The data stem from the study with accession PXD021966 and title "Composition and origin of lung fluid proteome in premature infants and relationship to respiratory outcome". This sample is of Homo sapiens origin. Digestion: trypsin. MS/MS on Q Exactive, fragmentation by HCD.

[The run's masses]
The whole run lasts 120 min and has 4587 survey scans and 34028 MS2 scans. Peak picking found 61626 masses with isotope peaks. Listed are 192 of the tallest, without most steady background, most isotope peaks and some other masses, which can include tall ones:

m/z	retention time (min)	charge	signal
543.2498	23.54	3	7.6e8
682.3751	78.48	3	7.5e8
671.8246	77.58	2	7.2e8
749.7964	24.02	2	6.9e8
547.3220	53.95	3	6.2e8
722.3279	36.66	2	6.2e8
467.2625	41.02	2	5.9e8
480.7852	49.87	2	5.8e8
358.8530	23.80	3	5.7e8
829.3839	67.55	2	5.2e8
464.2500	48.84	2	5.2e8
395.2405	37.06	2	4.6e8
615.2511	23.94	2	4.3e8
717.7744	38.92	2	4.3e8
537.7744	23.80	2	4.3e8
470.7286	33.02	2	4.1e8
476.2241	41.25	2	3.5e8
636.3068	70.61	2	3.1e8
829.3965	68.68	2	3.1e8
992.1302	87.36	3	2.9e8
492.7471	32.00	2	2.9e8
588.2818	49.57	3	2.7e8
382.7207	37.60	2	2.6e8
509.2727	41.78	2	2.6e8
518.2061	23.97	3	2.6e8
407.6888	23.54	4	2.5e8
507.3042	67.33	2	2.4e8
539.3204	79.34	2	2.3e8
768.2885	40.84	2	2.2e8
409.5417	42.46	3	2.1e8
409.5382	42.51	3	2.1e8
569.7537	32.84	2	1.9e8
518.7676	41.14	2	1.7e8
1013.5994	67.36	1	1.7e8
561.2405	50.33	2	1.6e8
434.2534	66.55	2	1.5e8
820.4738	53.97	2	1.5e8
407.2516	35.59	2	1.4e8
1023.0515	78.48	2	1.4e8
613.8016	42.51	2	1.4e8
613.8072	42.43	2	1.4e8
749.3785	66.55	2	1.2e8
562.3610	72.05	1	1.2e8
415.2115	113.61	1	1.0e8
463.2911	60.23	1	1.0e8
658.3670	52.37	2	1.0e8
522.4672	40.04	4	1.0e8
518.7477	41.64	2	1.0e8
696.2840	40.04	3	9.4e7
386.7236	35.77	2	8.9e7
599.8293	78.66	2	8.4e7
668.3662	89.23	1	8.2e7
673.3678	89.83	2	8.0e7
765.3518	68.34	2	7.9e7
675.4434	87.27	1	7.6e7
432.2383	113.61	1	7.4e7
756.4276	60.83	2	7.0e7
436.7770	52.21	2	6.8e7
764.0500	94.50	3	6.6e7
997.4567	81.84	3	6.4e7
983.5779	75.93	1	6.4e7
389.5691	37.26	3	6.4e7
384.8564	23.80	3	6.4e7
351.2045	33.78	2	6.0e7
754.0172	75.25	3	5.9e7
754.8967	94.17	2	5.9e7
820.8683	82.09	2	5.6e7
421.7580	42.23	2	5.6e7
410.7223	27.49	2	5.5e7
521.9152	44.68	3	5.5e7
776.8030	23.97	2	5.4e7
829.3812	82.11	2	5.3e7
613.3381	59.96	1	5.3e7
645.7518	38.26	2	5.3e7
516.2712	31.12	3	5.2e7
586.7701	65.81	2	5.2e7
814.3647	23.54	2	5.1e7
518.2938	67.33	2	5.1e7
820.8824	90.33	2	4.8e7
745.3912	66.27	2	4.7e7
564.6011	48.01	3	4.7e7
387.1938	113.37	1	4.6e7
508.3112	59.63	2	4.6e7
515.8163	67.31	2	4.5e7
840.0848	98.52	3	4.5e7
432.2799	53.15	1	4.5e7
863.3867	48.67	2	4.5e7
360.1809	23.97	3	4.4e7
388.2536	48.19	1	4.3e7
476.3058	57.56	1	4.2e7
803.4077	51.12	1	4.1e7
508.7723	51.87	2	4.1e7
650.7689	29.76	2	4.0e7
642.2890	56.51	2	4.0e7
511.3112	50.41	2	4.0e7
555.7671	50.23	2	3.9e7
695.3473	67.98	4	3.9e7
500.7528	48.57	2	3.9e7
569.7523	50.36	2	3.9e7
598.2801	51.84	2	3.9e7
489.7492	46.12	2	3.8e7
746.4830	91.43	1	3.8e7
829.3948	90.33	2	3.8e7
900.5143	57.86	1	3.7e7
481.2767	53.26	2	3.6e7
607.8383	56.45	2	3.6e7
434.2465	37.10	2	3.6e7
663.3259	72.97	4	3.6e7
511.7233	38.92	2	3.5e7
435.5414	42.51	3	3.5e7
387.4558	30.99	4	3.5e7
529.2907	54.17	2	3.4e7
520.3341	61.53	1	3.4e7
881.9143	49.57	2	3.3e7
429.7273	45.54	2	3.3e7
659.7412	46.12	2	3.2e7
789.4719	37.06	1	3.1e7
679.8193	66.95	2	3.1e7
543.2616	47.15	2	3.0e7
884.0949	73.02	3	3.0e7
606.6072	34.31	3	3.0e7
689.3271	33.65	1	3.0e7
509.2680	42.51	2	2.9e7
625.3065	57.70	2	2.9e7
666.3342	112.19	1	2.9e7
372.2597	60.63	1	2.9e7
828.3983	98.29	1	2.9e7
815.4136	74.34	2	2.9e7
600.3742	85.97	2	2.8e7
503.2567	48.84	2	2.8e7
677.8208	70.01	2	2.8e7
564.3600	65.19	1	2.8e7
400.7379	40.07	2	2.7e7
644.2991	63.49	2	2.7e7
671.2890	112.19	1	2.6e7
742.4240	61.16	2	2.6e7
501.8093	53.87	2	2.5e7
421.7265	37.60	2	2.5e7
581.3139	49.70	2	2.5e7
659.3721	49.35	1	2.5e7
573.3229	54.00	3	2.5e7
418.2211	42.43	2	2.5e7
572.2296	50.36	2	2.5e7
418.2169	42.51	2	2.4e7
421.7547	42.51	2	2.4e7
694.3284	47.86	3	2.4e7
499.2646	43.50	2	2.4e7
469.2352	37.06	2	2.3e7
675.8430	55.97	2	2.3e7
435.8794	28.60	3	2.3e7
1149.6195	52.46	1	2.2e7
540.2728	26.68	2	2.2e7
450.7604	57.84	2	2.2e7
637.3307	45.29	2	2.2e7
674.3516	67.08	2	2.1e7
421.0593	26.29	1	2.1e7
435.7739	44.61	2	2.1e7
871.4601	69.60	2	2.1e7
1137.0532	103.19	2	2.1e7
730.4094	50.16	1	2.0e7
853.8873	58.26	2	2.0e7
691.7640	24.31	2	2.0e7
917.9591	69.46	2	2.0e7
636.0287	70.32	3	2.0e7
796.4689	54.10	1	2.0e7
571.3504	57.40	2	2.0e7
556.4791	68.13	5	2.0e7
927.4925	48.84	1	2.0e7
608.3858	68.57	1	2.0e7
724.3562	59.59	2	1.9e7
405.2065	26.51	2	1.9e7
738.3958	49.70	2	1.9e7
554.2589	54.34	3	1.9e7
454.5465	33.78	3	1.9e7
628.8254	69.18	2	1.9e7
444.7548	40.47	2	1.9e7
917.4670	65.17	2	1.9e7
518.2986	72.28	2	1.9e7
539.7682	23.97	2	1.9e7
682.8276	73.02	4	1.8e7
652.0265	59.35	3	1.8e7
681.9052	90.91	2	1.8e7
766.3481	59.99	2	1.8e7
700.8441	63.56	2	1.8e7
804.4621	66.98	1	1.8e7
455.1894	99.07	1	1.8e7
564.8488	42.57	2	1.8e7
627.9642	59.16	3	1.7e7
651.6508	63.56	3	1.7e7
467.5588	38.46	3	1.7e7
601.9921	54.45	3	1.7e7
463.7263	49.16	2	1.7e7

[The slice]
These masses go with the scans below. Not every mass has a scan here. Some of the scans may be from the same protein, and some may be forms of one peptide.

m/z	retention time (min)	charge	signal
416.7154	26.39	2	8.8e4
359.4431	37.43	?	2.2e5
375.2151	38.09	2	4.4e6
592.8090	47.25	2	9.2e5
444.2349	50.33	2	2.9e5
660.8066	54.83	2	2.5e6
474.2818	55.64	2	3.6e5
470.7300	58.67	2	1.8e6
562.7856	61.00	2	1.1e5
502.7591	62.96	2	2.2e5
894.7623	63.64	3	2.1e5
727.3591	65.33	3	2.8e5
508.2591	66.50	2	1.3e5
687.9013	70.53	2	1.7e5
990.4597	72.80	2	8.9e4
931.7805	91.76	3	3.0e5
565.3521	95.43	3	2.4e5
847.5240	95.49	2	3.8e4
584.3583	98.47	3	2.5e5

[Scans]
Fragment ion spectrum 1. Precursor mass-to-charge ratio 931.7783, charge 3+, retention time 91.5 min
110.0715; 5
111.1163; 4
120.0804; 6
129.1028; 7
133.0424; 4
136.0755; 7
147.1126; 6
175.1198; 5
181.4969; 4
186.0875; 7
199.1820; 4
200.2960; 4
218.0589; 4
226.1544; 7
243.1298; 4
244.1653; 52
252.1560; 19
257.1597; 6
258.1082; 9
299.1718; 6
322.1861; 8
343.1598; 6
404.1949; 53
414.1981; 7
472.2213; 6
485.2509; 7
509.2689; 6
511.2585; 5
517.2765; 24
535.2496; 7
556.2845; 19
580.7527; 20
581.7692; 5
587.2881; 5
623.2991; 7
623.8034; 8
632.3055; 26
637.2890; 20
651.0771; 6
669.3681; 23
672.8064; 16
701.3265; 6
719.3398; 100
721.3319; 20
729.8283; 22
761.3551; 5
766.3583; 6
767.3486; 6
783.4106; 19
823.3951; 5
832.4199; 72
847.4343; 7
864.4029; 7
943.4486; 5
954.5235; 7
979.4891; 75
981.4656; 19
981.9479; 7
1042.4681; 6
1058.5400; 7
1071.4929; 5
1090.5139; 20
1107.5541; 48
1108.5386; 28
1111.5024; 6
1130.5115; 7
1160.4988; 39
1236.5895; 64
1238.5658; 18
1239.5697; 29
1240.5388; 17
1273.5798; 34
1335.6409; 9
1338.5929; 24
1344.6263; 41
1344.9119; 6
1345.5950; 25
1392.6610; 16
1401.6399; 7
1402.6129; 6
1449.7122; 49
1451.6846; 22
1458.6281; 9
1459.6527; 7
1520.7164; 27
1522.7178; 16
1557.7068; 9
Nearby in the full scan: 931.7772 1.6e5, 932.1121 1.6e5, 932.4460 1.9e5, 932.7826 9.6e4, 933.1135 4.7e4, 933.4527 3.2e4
Peptide call: AIHYALNC[+57.0215]C[+57.0215]GLAGGVEQFISDIC[+57.0215]PK - 0.99
Source protein: CD9 antigen (CD9, P21926)
Explained peaks: 719.34 y6+ | 979.49 y8+ | 832.42 y7+ | 1236.59 y10+ | 404.19 y3+ | 244.17 y2+ | 1449.71 y13+ | 1107.55 y9+ | 1344.63 b12+ | 1160.50 b10+ | 1273.58 b11+ | 1520.72 y14+ | 632.31 y5+ | 517.28 y4+ | 669.37 b6+ | 729.83 b14++ | 580.75 b10++ | 721.33 b14-NH3++ | 637.29 b11++ | 1090.51 y9-NH3+ | 783.41 b7+ | 556.28 b5+ | 981.47 b18++ | 1392.66 y12+ | 672.81 b12++ | 258.11 internal EQ | 1557.71 b15+ | 1335.64 y11+ | 322.19 b3+ | 226.15 y2-H2O+ | 485.25 b4+ | 136.08 Y immonium | 129.10 y1-H2O+ | 1401.64 b13+ | 1130.51 b21-NH3++ | 414.20 internal GVEQ | 186.09 internal AGG | 120.08 F immonium | 343.16 internal GGVE | 701.33 b13++ | 147.11 y1+ | 299.17 internal ALN | 472.22 b8++ | 943.45 b8+ | 110.07 H immonium | 243.13 b4++ | 218.06 internal C[+57.0215]G | 133.04 C(cam) immonium

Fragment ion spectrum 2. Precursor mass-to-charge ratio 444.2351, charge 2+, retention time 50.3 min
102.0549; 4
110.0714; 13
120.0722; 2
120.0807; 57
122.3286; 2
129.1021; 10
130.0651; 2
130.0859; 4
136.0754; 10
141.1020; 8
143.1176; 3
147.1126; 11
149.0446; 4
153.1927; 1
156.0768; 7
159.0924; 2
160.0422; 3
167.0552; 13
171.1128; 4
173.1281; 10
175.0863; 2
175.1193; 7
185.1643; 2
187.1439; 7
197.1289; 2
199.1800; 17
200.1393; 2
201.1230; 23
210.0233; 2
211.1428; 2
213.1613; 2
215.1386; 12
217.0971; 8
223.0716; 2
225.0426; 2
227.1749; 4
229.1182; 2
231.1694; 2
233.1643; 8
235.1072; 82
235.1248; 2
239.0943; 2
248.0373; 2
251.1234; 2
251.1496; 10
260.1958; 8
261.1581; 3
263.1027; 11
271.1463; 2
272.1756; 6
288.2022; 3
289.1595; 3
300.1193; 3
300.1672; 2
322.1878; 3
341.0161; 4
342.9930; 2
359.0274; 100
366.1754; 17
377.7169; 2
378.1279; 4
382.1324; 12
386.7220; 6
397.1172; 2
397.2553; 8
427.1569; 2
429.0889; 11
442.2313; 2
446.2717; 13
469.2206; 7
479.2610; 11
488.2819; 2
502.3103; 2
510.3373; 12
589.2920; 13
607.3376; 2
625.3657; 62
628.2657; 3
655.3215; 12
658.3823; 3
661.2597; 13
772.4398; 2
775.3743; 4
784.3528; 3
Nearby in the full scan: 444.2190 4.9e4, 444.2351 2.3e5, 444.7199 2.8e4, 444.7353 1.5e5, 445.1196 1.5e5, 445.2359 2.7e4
Peptide call: DFDLHLK - 0.99
Source protein: Neuroblast differentiation-associated protein AHNAK (AHNAK, Q09666)
Explained peaks: 235.11 a2+ | 625.37 y5+ | 120.08 F immonium | 366.18 internal DLH | 110.07 H immonium | 510.34 y4+ | 263.10 b2+ | 147.11 y1+ | 479.26 internal DLHL | 129.10 y1-H2O+ | 397.26 y3+ | 260.20 y2+ | 386.72 y6++ | 130.09 y1-NH3+ | 378.13 b3+ | 628.27 b5+ | 377.72 y6-H2O++ | 772.44 y6+

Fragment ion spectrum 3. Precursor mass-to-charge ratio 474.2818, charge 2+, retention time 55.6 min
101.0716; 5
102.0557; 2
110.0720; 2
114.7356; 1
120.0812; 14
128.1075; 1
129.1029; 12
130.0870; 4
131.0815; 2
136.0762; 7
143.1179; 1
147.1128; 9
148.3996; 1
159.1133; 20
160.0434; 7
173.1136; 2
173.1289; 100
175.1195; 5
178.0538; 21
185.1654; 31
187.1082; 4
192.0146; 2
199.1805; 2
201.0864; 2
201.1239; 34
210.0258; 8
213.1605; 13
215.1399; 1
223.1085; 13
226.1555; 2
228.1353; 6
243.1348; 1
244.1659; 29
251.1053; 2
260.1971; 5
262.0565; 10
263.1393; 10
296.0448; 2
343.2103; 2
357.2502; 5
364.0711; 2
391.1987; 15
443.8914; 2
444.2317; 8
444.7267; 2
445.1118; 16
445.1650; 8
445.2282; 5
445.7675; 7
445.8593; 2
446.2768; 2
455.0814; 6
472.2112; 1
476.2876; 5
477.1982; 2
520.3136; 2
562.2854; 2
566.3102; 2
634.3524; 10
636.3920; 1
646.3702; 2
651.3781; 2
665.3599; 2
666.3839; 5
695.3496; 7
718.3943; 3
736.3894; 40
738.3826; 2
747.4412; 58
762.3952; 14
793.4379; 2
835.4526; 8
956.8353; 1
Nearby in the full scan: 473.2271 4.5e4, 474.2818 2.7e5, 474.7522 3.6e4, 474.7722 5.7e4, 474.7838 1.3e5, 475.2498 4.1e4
Peptide call: TVLNYLPK - 0.99
Source protein: Alpha-2-macroglobulin (A2M, P01023) (or a close relative)
Explained peaks: 173.13 a2+ | 747.44 y6+ | 201.12 b2+ | 244.17 y2+ | 391.20 internal LNY | 129.10 y1-H2O+ | 634.35 y5+ | 147.11 y1+ | 136.08 Y immonium | 357.25 y3+ | 130.09 y1-NH3+ | 226.16 y2-H2O+ | 520.31 y4+

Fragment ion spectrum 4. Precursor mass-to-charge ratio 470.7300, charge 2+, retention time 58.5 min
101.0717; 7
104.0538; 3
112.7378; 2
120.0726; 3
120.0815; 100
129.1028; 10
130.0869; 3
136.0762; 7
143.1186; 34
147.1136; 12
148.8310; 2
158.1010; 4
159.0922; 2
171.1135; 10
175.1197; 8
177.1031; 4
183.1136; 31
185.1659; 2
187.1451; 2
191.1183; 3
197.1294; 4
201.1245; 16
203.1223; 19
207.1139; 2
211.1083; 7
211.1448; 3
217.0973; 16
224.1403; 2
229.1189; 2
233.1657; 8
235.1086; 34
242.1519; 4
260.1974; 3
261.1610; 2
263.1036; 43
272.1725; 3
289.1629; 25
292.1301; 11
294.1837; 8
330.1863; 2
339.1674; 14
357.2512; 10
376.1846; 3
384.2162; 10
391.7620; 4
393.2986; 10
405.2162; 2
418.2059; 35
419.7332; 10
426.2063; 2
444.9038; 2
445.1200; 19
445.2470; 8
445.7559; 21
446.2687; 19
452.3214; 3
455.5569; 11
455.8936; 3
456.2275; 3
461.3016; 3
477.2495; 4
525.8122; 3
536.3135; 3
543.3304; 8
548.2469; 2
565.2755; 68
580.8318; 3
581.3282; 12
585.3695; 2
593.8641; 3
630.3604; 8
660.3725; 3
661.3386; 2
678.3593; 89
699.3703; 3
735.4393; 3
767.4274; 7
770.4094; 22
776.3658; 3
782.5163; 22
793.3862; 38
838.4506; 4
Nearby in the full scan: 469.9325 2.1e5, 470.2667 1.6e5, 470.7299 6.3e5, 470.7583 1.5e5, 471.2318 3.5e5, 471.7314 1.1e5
Peptide call: FDLFENR - 0.99
Source protein: Heat shock protein HSP 90-alpha (HSP90AA1, P07900)
Explained peaks: 120.08 F immonium | 678.36 y5+ | 565.28 y4+ | 263.10 b2+ | 793.39 y6+ | 418.21 y3+ | 235.11 a2+ | 289.16 y2+ | 201.12 internal DL-CO | 233.17 internal LF-CO | 175.12 y1+ | 776.37 y6-NH3+ | 376.18 b3+ | 548.25 y4-NH3+ | 261.16 internal LF | 661.34 y5-NH3+ | 229.12 internal DL

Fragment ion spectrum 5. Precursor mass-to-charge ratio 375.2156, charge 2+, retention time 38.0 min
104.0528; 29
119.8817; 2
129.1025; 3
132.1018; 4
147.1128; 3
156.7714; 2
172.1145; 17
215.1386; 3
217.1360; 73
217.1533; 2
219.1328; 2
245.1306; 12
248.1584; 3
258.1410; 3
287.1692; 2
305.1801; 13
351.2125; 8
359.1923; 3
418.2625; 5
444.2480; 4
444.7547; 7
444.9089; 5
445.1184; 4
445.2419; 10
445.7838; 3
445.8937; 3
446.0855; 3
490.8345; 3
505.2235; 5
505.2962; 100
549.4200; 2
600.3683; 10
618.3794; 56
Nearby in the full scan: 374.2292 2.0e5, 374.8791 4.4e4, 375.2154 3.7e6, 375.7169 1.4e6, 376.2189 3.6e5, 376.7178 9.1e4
Peptide call: MLSGLTK - 0.45; MISGITK - 0.45; MLSLGTK - 0.10
Source protein: ATP-binding cassette sub-family A member 6 (ABCA6, Q8N139) (or a close relative)
Explained peaks under the best match: 505.30 y5+ | 217.14 a2+ | 618.38 y6+ | 104.05 M immonium | 245.13 b2+ | 600.37 y6-H2O+ | 418.26 y4+ | 248.16 y2+ | 215.14 internal LT | 359.19 internal SGLT | 129.10 y1-H2O+ | 147.11 y1+

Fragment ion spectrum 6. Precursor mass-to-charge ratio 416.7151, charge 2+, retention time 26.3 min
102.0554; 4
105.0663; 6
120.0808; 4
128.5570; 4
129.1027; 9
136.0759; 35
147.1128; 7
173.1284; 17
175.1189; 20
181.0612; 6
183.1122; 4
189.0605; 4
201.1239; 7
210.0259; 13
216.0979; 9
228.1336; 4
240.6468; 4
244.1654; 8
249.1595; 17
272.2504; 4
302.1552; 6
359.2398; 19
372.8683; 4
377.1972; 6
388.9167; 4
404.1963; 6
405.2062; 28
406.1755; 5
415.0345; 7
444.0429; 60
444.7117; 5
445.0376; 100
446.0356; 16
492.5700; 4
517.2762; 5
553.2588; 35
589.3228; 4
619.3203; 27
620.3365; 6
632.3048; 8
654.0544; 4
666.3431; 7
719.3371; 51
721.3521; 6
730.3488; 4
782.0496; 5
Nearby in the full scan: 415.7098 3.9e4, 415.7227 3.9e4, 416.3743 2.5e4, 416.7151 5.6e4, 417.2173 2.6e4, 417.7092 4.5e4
Relative to scan 1, the neutral mass is about 1960.90 Da lighter. The peaks in common include that scan's y1+, y2+, y3+, y4+, y5+ and y6+.
Peptide call: ISDIC[+57.0215]PK - 0.99
Source protein: CD9 antigen (CD9, P21926)
Explained peaks: 719.34 y6+ | 173.13 a2+ | 129.10 y1-H2O+ | 244.17 y2+ | 632.30 y5+ | 147.11 y1+ | 201.12 b2+ | 404.20 y3+ | 517.28 y4+ | 183.11 b2-H2O+

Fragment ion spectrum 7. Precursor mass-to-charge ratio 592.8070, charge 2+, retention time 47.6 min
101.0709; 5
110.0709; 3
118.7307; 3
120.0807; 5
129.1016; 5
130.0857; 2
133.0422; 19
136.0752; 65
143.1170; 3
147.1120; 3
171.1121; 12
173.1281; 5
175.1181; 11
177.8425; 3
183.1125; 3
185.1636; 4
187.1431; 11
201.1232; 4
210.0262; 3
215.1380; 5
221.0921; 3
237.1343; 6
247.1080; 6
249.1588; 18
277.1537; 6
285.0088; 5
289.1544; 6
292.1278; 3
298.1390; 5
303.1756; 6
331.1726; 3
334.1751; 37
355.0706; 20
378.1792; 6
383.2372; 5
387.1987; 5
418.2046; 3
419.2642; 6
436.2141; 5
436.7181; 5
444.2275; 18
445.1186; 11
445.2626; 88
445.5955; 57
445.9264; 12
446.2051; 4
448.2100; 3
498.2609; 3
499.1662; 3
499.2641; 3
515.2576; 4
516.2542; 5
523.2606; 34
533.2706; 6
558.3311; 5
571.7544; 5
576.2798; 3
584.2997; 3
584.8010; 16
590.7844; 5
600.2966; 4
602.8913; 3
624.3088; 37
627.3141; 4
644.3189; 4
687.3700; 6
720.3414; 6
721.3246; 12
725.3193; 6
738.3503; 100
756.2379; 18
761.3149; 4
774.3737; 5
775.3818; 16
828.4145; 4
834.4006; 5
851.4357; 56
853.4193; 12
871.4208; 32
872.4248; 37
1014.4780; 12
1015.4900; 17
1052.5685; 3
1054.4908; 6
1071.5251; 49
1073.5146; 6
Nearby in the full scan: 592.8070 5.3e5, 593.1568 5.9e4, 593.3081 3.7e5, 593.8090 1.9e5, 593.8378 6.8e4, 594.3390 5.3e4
Peptide call: IGYLNTGYQR - 0.99
Source protein: Alpha-2-macroglobulin (A2M, P01023)
Explained peaks: 738.35 y6+ | 136.08 Y immonium | 851.44 y7+ | 1071.53 y9+ | 334.18 b3+ | 624.31 y5+ | 523.26 y4+ | 249.16 internal YL-CO | 721.32 y6-NH3+ | 171.11 b2+ | 175.12 y1+ | 1054.49 y9-NH3+ | 277.15 internal YL | 303.18 y2+ | 720.34 y6-H2O+ | 834.40 y7-NH3+ | 101.07 Q immonium | 292.13 internal YQ | 221.09 internal GY | 143.12 a2+

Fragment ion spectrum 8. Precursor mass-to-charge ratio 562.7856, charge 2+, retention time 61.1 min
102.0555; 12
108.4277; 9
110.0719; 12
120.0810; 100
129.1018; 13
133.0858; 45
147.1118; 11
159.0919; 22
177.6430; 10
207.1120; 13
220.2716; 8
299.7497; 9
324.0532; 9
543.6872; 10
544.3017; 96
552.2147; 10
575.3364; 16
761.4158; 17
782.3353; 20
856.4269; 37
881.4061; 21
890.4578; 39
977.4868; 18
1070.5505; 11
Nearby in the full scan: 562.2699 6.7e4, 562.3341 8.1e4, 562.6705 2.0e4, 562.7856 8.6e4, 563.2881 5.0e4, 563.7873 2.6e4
Peptide call: FSEWLESVK - 0.99
Source protein: Complement component C6 (C6, P13671)
Explained peaks: 120.08 F immonium | 890.46 y7+ | 159.09 W immonium | 977.49 y8+ | 761.42 y6+ | 575.34 y5+ | 129.10 y1-H2O+ | 207.11 a2+ | 102.06 E immonium | 147.11 y1+

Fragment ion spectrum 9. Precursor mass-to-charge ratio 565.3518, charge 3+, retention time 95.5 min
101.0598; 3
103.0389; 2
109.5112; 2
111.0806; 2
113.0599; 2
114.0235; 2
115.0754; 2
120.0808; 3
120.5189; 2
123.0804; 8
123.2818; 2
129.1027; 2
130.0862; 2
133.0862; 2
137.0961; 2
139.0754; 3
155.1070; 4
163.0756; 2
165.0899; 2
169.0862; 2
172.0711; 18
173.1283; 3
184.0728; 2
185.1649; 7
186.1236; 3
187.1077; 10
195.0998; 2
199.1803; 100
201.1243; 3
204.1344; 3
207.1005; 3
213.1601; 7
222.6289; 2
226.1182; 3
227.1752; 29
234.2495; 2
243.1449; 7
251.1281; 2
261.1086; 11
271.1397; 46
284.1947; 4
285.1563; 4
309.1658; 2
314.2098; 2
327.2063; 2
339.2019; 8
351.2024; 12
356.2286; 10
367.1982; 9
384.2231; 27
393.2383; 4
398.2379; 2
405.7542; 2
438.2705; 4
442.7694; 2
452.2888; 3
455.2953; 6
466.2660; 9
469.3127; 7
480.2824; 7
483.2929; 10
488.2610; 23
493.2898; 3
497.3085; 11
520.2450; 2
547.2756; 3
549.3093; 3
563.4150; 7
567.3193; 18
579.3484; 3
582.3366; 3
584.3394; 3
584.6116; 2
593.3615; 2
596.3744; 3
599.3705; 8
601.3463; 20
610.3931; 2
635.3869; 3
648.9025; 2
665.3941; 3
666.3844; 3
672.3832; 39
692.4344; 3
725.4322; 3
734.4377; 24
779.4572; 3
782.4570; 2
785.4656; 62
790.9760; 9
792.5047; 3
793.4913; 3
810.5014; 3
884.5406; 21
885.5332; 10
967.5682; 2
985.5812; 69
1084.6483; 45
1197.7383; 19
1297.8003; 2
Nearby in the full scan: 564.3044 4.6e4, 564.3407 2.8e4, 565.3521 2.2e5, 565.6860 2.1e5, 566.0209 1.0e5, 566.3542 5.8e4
Peptide call: LLGNVLVTVLAIHFGK - 0.99
Source protein: Hemoglobin subunit gamma-2 (HBG2, P69892) (or a close relative)
Explained peaks: 199.18 a2+ | 985.58 y9+ | 785.47 y7+ | 271.14 internal GNV | 1084.65 y10+ | 672.38 y6+ | 227.18 b2+ | 384.22 internal LGNV | 734.44 y14++ | 488.26 y4+ | 884.54 y8+ | 601.35 y5+ | 1197.74 y11+ | 172.07 internal GN | 351.20 y3+ | 497.31 b5+ | 187.11 y2-NH3+ | 790.98 y15++ | 599.37 y11++ | 185.16 internal VL-CO | 469.31 a5+ | 480.28 b5-NH3+ | 213.16 internal VL | 285.16 internal LGN | 393.24 y7++ | 284.19 b3+ | 692.43 b7-NH3+ | 725.43 y14-H2O++ | 186.12 y2-H2O+ | 120.08 F immonium | 792.50 b8-H2O+ | 173.13 internal VT-CO | 204.13 y2+ | 201.12 internal VT | 493.29 y9++ | 810.50 b8+ | 793.49 b8-NH3+ | 610.39 b6+ | 130.09 y1-NH3+ | 648.90 y12++ | 398.24 b4+ | 782.46 y15-NH3++ | 967.57 y9-H2O+ | 593.36 b6-NH3+ | 314.21 internal LVT | 129.10 y1-H2O+ | 442.77 y8++

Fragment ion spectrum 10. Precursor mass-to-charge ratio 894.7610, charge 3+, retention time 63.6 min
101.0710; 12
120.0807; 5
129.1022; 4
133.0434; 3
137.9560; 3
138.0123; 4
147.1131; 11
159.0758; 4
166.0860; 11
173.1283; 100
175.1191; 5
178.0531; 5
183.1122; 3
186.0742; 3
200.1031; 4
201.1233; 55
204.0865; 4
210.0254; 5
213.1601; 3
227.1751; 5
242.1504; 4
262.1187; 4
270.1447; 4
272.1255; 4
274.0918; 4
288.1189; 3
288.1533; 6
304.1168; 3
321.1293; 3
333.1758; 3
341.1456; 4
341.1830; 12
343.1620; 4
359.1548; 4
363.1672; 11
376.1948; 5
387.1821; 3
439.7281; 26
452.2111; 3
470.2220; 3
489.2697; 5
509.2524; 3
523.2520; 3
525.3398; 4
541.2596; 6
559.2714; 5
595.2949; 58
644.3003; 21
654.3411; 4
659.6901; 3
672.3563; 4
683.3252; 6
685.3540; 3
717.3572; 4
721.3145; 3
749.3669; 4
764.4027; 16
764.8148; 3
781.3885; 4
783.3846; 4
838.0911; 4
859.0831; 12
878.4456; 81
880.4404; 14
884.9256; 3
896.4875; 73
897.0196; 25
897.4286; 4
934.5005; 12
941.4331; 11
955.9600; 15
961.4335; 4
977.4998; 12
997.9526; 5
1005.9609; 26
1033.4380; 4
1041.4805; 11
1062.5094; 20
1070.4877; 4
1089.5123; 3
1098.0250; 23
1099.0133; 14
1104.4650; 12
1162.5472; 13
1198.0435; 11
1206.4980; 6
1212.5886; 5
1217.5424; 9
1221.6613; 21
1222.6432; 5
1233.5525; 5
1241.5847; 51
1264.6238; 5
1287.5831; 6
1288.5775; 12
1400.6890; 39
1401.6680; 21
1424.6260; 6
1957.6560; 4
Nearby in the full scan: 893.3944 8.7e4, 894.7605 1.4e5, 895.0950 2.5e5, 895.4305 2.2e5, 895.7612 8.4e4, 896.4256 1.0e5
Peptide call: TVSAEALESQELC[+57.0215]GTEVPSVPEHGR - 0.99
Source protein: Alpha-2-macroglobulin (A2M, P01023)
Explained peaks: 173.13 a2+ | 878.45 y8+ | 595.29 y5+ | 201.12 b2+ | 1241.58 y23++ | 1005.96 y18++ | 439.73 y8++ | 1098.03 y20++ | 1062.51 y19++ | 1162.55 y21++ | 341.18 b4-H2O+ | 101.07 Q immonium | 941.43 y17++ | 1217.54 b23-NH3++ | 541.26 b6-H2O+ | 288.15 b3+ | 175.12 y1+ | 1264.62 y12+ | 559.27 b6+ | 489.27 y9++ | 359.15 internal SAEA | 781.39 y7+ | 159.08 internal SA | 272.13 internal AEA | 654.34 b7-H2O+ | 270.14 b3-H2O+ | 783.38 b8-H2O+ | 672.36 b7+ | 288.12 internal SAE | 470.22 b5-H2O+ | 133.04 C(cam) immonium | 183.11 b2-H2O+

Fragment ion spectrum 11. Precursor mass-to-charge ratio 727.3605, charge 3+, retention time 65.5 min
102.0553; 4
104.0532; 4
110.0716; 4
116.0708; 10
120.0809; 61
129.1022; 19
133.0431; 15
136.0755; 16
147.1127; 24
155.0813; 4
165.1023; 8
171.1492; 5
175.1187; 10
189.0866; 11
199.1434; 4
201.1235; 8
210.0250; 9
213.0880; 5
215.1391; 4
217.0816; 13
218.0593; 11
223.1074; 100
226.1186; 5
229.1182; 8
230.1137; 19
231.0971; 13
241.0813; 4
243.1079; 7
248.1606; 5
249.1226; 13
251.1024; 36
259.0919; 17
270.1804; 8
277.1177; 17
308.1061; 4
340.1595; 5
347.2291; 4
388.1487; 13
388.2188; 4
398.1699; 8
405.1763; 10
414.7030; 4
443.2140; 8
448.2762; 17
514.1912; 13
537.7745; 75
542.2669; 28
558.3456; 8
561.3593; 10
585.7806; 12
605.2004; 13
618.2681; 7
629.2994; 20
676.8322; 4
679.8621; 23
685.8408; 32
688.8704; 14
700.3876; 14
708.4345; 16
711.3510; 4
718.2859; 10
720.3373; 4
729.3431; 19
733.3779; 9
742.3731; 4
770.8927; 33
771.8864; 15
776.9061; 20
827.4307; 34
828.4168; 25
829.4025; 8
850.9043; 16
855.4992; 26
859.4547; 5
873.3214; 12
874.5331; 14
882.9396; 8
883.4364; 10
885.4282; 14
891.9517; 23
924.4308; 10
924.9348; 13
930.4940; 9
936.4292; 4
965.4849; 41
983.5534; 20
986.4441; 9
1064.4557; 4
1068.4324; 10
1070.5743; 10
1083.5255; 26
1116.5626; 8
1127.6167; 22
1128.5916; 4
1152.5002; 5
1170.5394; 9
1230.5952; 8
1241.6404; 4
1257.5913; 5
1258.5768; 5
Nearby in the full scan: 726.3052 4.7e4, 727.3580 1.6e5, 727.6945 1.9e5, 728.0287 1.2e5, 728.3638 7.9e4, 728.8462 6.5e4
Peptide call: SYFETSSEC[+57.0215]SKPGVIFLTK - 0.90
Source protein: C-C motif chemokine 15 (CCL15, Q16663)
Explained peaks: 223.11 a2+ | 120.08 F immonium | 965.48 y17++ | 251.10 b2+ | 827.43 y15++ | 147.11 y1+ | 891.95 y16++ | 776.91 y14++ | 129.10 y1-H2O+ | 136.08 Y immonium | 133.04 C(cam) immonium | 874.53 y8+ | 883.44 y16-NH3++ | 116.07 y2-NH3++ | 270.18 internal GVI | 398.17 b3+ | 882.94 y16-H2O++ | 248.16 y2+ | 102.06 E immonium

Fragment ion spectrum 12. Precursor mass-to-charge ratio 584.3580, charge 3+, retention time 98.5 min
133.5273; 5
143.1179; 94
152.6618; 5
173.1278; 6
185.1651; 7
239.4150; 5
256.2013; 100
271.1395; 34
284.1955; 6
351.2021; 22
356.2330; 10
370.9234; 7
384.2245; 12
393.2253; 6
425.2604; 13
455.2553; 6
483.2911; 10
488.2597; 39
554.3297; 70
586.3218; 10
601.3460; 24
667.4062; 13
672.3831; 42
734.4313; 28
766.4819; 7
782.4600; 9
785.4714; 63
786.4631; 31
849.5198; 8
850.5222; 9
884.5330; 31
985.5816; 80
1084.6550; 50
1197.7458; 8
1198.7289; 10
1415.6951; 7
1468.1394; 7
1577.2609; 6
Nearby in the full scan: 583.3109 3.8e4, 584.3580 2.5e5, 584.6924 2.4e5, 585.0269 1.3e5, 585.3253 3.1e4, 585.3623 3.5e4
Against scan 9, the neutral mass is about 57.02 Da heavier. Recurring here: that scan's y5+, y6+, y7+, y8+, y9+, y10+, y11+ and y14++. Moved by the same mass: that scan's b2+ to 284.20, b4+ to 455.26, b5+ to 554.33, b6+ to 667.41.
Peptide call: [+57.0215]-LLGNVLVTVLAIHFGK - 0.70
Source protein: Hemoglobin subunit gamma-2 (HBG2, P69892) (or a close relative), if the peptide is right
Explained peaks: 256.20 a2+ | 143.12 a1+ | 985.58 y9+ | 554.33 b5+ | 785.47 y7+ | 1084.66 y10+ | 672.38 y6+ | 488.26 y4+ | 271.14 internal GNV | 884.53 y8+ | 734.43 y14++ | 601.35 y5+ | 351.20 y3+ | 667.41 b6+ | 384.22 internal LGNV | 782.46 y15-NH3++ | 850.52 b8-H2O+ iso1 | 1197.75 y11+ | 849.52 b8-H2O+ | 766.48 b7+ | 284.20 b2+ | 455.26 b4+

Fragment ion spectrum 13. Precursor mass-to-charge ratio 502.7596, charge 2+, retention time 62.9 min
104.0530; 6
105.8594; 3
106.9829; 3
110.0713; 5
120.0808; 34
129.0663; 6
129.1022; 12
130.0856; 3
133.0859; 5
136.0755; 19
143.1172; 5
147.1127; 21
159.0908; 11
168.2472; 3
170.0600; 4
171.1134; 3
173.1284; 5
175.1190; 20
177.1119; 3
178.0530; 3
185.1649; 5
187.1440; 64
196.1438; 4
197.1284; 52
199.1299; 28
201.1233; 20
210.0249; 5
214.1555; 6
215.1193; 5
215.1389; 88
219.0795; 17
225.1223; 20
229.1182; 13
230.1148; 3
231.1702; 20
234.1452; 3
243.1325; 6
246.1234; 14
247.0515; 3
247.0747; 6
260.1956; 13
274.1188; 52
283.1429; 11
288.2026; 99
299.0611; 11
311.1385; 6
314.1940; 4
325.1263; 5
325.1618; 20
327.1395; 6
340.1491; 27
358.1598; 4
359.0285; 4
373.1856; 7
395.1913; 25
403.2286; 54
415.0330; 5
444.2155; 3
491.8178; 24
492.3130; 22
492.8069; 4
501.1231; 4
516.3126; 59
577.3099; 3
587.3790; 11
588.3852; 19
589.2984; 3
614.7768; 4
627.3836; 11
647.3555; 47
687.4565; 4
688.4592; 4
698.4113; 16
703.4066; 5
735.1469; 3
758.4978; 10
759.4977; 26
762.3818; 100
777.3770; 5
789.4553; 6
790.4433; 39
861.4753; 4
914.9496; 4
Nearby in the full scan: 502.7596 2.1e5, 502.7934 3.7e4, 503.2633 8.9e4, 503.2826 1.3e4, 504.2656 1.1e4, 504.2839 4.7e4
Peptide call: EIDMLDIR - 0.50; ELDMLDIR - 0.50
Source protein: Annexin A6 (ANXA6, P08133) (or a close relative)
Explained peaks under the best match: 762.38 y6+ | 288.20 y2+ | 215.14 a2+ | 516.31 y4+ | 403.23 y3+ | 647.36 y5+ | 340.15 b3-H2O+ | 225.12 b2-H2O+ | 175.12 y1+ | 373.19 y6-NH3++ | 104.05 M immonium | 243.13 b2+ | 358.16 b3+

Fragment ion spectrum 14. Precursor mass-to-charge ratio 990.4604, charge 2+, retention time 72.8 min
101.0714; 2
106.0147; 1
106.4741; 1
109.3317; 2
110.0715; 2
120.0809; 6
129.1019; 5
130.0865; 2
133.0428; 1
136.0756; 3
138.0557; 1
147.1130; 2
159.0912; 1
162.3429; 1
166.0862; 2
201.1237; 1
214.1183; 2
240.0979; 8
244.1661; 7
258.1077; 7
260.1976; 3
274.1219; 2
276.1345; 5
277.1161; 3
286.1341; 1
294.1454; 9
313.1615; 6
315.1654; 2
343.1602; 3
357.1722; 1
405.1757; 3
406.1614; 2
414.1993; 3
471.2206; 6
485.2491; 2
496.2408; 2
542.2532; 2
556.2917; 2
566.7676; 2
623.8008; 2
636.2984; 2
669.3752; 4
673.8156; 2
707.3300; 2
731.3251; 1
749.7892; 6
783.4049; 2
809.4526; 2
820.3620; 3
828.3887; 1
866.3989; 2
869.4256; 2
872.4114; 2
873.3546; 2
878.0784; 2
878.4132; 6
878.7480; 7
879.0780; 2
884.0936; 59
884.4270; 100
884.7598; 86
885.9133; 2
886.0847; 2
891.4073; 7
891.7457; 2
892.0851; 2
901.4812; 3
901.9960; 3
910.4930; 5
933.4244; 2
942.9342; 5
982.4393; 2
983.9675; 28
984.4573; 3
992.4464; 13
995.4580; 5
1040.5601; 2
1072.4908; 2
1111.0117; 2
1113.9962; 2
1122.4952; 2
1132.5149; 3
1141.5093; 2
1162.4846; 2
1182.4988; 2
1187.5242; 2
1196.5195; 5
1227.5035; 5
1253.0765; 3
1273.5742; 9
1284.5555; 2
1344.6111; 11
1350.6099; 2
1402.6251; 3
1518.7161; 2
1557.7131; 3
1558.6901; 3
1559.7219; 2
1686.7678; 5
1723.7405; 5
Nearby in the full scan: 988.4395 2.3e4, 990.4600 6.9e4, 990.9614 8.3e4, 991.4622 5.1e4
Compared with scan 1, the neutral mass is about 813.41 Da lighter. Shared peaks include that scan's b4+, b5+, b6+, b7+, b11+, b12+ and b15+. Moved by the same mass: that scan's y8+ to 166.09 (y1+ here), y9+ to 294.15 (y2+ here), y13+ to 636.30 (y6+ here).
Peptide call: AIHYALNC[+57.0215]C[+57.0215]GLAGGVEQF - 0.90
Source protein: CD9 antigen (CD9, P21926)
Explained peaks: 1344.61 b12+ | 294.15 y2+ | 1273.57 b11+ | 120.08 F immonium | 276.13 y2-H2O+ | 1686.77 b16+ | 669.38 b6+ | 405.18 y3-H2O+ | 1557.71 b15+ | 136.08 Y immonium | 277.12 y2-NH3+ | 707.33 y7+ | 406.16 y3-NH3+ | 110.07 H immonium | 556.29 b5+ | 485.25 b4+ | 783.40 b7+ | 166.09 y1+ | 101.07 Q immonium | 636.30 y6+ | 133.04 C(cam) immonium

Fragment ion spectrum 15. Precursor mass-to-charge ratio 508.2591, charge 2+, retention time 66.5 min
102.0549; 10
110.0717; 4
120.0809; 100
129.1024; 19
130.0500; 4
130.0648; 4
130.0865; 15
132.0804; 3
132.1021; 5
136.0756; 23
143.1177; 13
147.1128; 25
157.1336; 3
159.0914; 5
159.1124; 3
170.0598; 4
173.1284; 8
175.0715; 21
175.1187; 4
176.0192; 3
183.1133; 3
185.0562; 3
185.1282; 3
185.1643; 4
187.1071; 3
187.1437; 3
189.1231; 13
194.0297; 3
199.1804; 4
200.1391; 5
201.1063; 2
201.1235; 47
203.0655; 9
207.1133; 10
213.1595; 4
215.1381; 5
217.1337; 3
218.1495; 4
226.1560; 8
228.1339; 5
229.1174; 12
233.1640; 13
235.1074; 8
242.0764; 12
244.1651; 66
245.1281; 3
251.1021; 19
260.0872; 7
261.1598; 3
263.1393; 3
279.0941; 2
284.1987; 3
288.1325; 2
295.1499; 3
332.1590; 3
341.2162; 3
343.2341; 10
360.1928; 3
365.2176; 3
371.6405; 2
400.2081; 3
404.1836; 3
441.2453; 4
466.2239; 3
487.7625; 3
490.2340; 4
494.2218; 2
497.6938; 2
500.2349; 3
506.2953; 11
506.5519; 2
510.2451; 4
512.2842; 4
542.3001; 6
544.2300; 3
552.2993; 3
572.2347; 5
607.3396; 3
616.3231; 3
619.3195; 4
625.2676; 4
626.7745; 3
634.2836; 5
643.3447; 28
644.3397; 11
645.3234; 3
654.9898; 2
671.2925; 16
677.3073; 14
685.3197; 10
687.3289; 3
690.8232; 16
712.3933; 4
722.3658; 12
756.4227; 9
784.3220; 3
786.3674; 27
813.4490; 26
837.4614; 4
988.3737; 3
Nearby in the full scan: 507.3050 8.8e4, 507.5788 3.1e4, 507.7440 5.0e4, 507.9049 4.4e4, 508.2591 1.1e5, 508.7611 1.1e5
Peptide call: DSGLTTFFK - 0.99
Source protein: UL16-binding protein 3 (ULBP3, Q9BZM4)
Explained peaks: 120.08 F immonium | 643.34 y5+ | 813.45 y7+ | 147.11 y1+ | 175.07 a2+ | 129.10 y1-H2O+ | 130.09 y1-NH3+ | 242.08 b3-H2O+ | 203.07 b2+ | 756.42 y6+ | 260.09 b3+ | 542.30 y4+ | 441.25 y3+ | 263.14 y4-NH3++ | 185.06 b2-H2O+

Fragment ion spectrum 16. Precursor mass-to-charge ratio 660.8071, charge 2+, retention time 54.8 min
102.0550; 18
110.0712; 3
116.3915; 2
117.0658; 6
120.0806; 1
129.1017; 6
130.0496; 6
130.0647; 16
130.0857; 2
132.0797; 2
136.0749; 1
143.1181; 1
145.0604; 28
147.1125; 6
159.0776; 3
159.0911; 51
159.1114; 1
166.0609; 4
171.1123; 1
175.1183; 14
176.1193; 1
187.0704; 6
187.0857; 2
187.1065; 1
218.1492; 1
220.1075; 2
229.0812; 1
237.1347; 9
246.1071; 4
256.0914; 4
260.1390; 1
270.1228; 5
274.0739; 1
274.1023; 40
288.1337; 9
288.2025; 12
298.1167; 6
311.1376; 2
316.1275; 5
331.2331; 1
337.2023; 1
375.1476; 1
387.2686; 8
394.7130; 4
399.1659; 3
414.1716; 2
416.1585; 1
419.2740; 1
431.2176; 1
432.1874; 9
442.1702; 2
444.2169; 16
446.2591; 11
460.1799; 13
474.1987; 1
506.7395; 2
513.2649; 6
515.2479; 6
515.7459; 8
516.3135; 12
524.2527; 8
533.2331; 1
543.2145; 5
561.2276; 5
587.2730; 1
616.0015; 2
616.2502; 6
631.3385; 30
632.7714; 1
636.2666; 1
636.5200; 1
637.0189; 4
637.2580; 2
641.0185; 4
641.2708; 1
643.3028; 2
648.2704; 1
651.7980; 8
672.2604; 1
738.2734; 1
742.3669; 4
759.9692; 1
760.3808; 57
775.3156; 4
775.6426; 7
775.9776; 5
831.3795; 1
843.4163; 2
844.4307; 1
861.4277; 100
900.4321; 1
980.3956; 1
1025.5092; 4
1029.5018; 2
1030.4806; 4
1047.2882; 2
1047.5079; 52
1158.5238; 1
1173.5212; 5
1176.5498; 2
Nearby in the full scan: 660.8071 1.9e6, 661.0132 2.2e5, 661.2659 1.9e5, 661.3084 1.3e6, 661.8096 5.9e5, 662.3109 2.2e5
Peptide call: SGEWTEDEVLR - 0.99
Source protein: Calcyphosin (CAPS, Q13938)
Explained peaks: 861.43 y7+ | 760.38 y6+ | 1047.51 y8+ | 159.09 W immonium | 274.10 b3+ | 631.34 y5+ | 145.06 b2+ | 102.06 E immonium | 175.12 y1+ | 460.18 b4+ | 288.20 y2+ | 516.31 y4+ | 288.13 internal WT | 432.19 a4+ | 651.80 parent-H2O++ | 387.27 y3+ | 515.75 y8-NH3++ | 524.25 y8++ | 117.07 a2+ | 187.07 internal GE | 515.25 y8-H2O++ | 298.12 internal EW-H2O | 316.13 internal EW | 561.23 b5+ | 543.21 b5-H2O+ | 270.12 internal WT-H2O | 246.11 a3+ | 1030.48 y8-NH3+ | 742.37 y6-H2O+ | 256.09 b3-H2O+ | 159.08 internal GE-CO | 1029.50 y8-H2O+ | 1176.55 y9+ | 843.42 y7-H2O+ | 442.17 b4-H2O+ | 474.20 internal GEWT | 260.14 internal WT-CO | 431.22 y7++ | 176.12 y1+ iso1 | 672.26 b6-H2O+ | 533.23 a5+

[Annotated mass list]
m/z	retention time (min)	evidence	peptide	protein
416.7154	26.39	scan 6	ISDIC[+57.0215]PK	CD9
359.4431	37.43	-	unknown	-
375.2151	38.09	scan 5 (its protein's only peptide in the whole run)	MLSGLTK (I or L uncertain)	ABCA6 (or a close relative) (rests on one peptide)
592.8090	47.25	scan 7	IGYLNTGYQR	A2M
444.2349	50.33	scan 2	DFDLHLK	AHNAK
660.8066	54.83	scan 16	SGEWTEDEVLR	CAPS
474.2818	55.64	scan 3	TVLNYLPK	A2M (or a close relative)
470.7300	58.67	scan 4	FDLFENR	HSP90AA1
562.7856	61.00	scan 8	FSEWLESVK	C6
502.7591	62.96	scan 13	EIDMLDIR (I or L uncertain)	ANXA6 (or a close relative)
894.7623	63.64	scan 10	TVSAEALESQELC[+57.0215]GTEVPSVPEHGR	A2M
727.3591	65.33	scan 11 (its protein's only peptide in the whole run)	SYFETSSEC[+57.0215]SKPGVIFLTK	CCL15 (rests on one peptide)
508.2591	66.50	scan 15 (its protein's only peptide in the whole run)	DSGLTTFFK	ULBP3 (rests on one peptide)
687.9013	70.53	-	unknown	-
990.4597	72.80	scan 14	AIHYALNC[+57.0215]C[+57.0215]GLAGGVEQF	CD9
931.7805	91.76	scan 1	AIHYALNC[+57.0215]C[+57.0215]GLAGGVEQFISDIC[+57.0215]PK	CD9
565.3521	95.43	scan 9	LLGNVLVTVLAIHFGK	HBG2 (or a close relative)
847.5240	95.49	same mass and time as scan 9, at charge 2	LLGNVLVTVLAIHFGK	HBG2 (or a close relative)
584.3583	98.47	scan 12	[+57.0215]-LLGNVLVTVLAIHFGK (uncertain)	HBG2 (or a close relative), if the peptide is right

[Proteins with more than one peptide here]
- Scans 1, 6 and 14: 3 peptides of CD9 antigen (CD9, P21926). These scans cover residues 145-169 of its 228 residues.
- Scans 3, 7 and 10: 3 peptides of Alpha-2-macroglobulin (A2M, P01023). These scans cover residues 813-820, 871-895 and 1005-1014 of its 1474 residues. 1 of the peptides could also come from a close relative.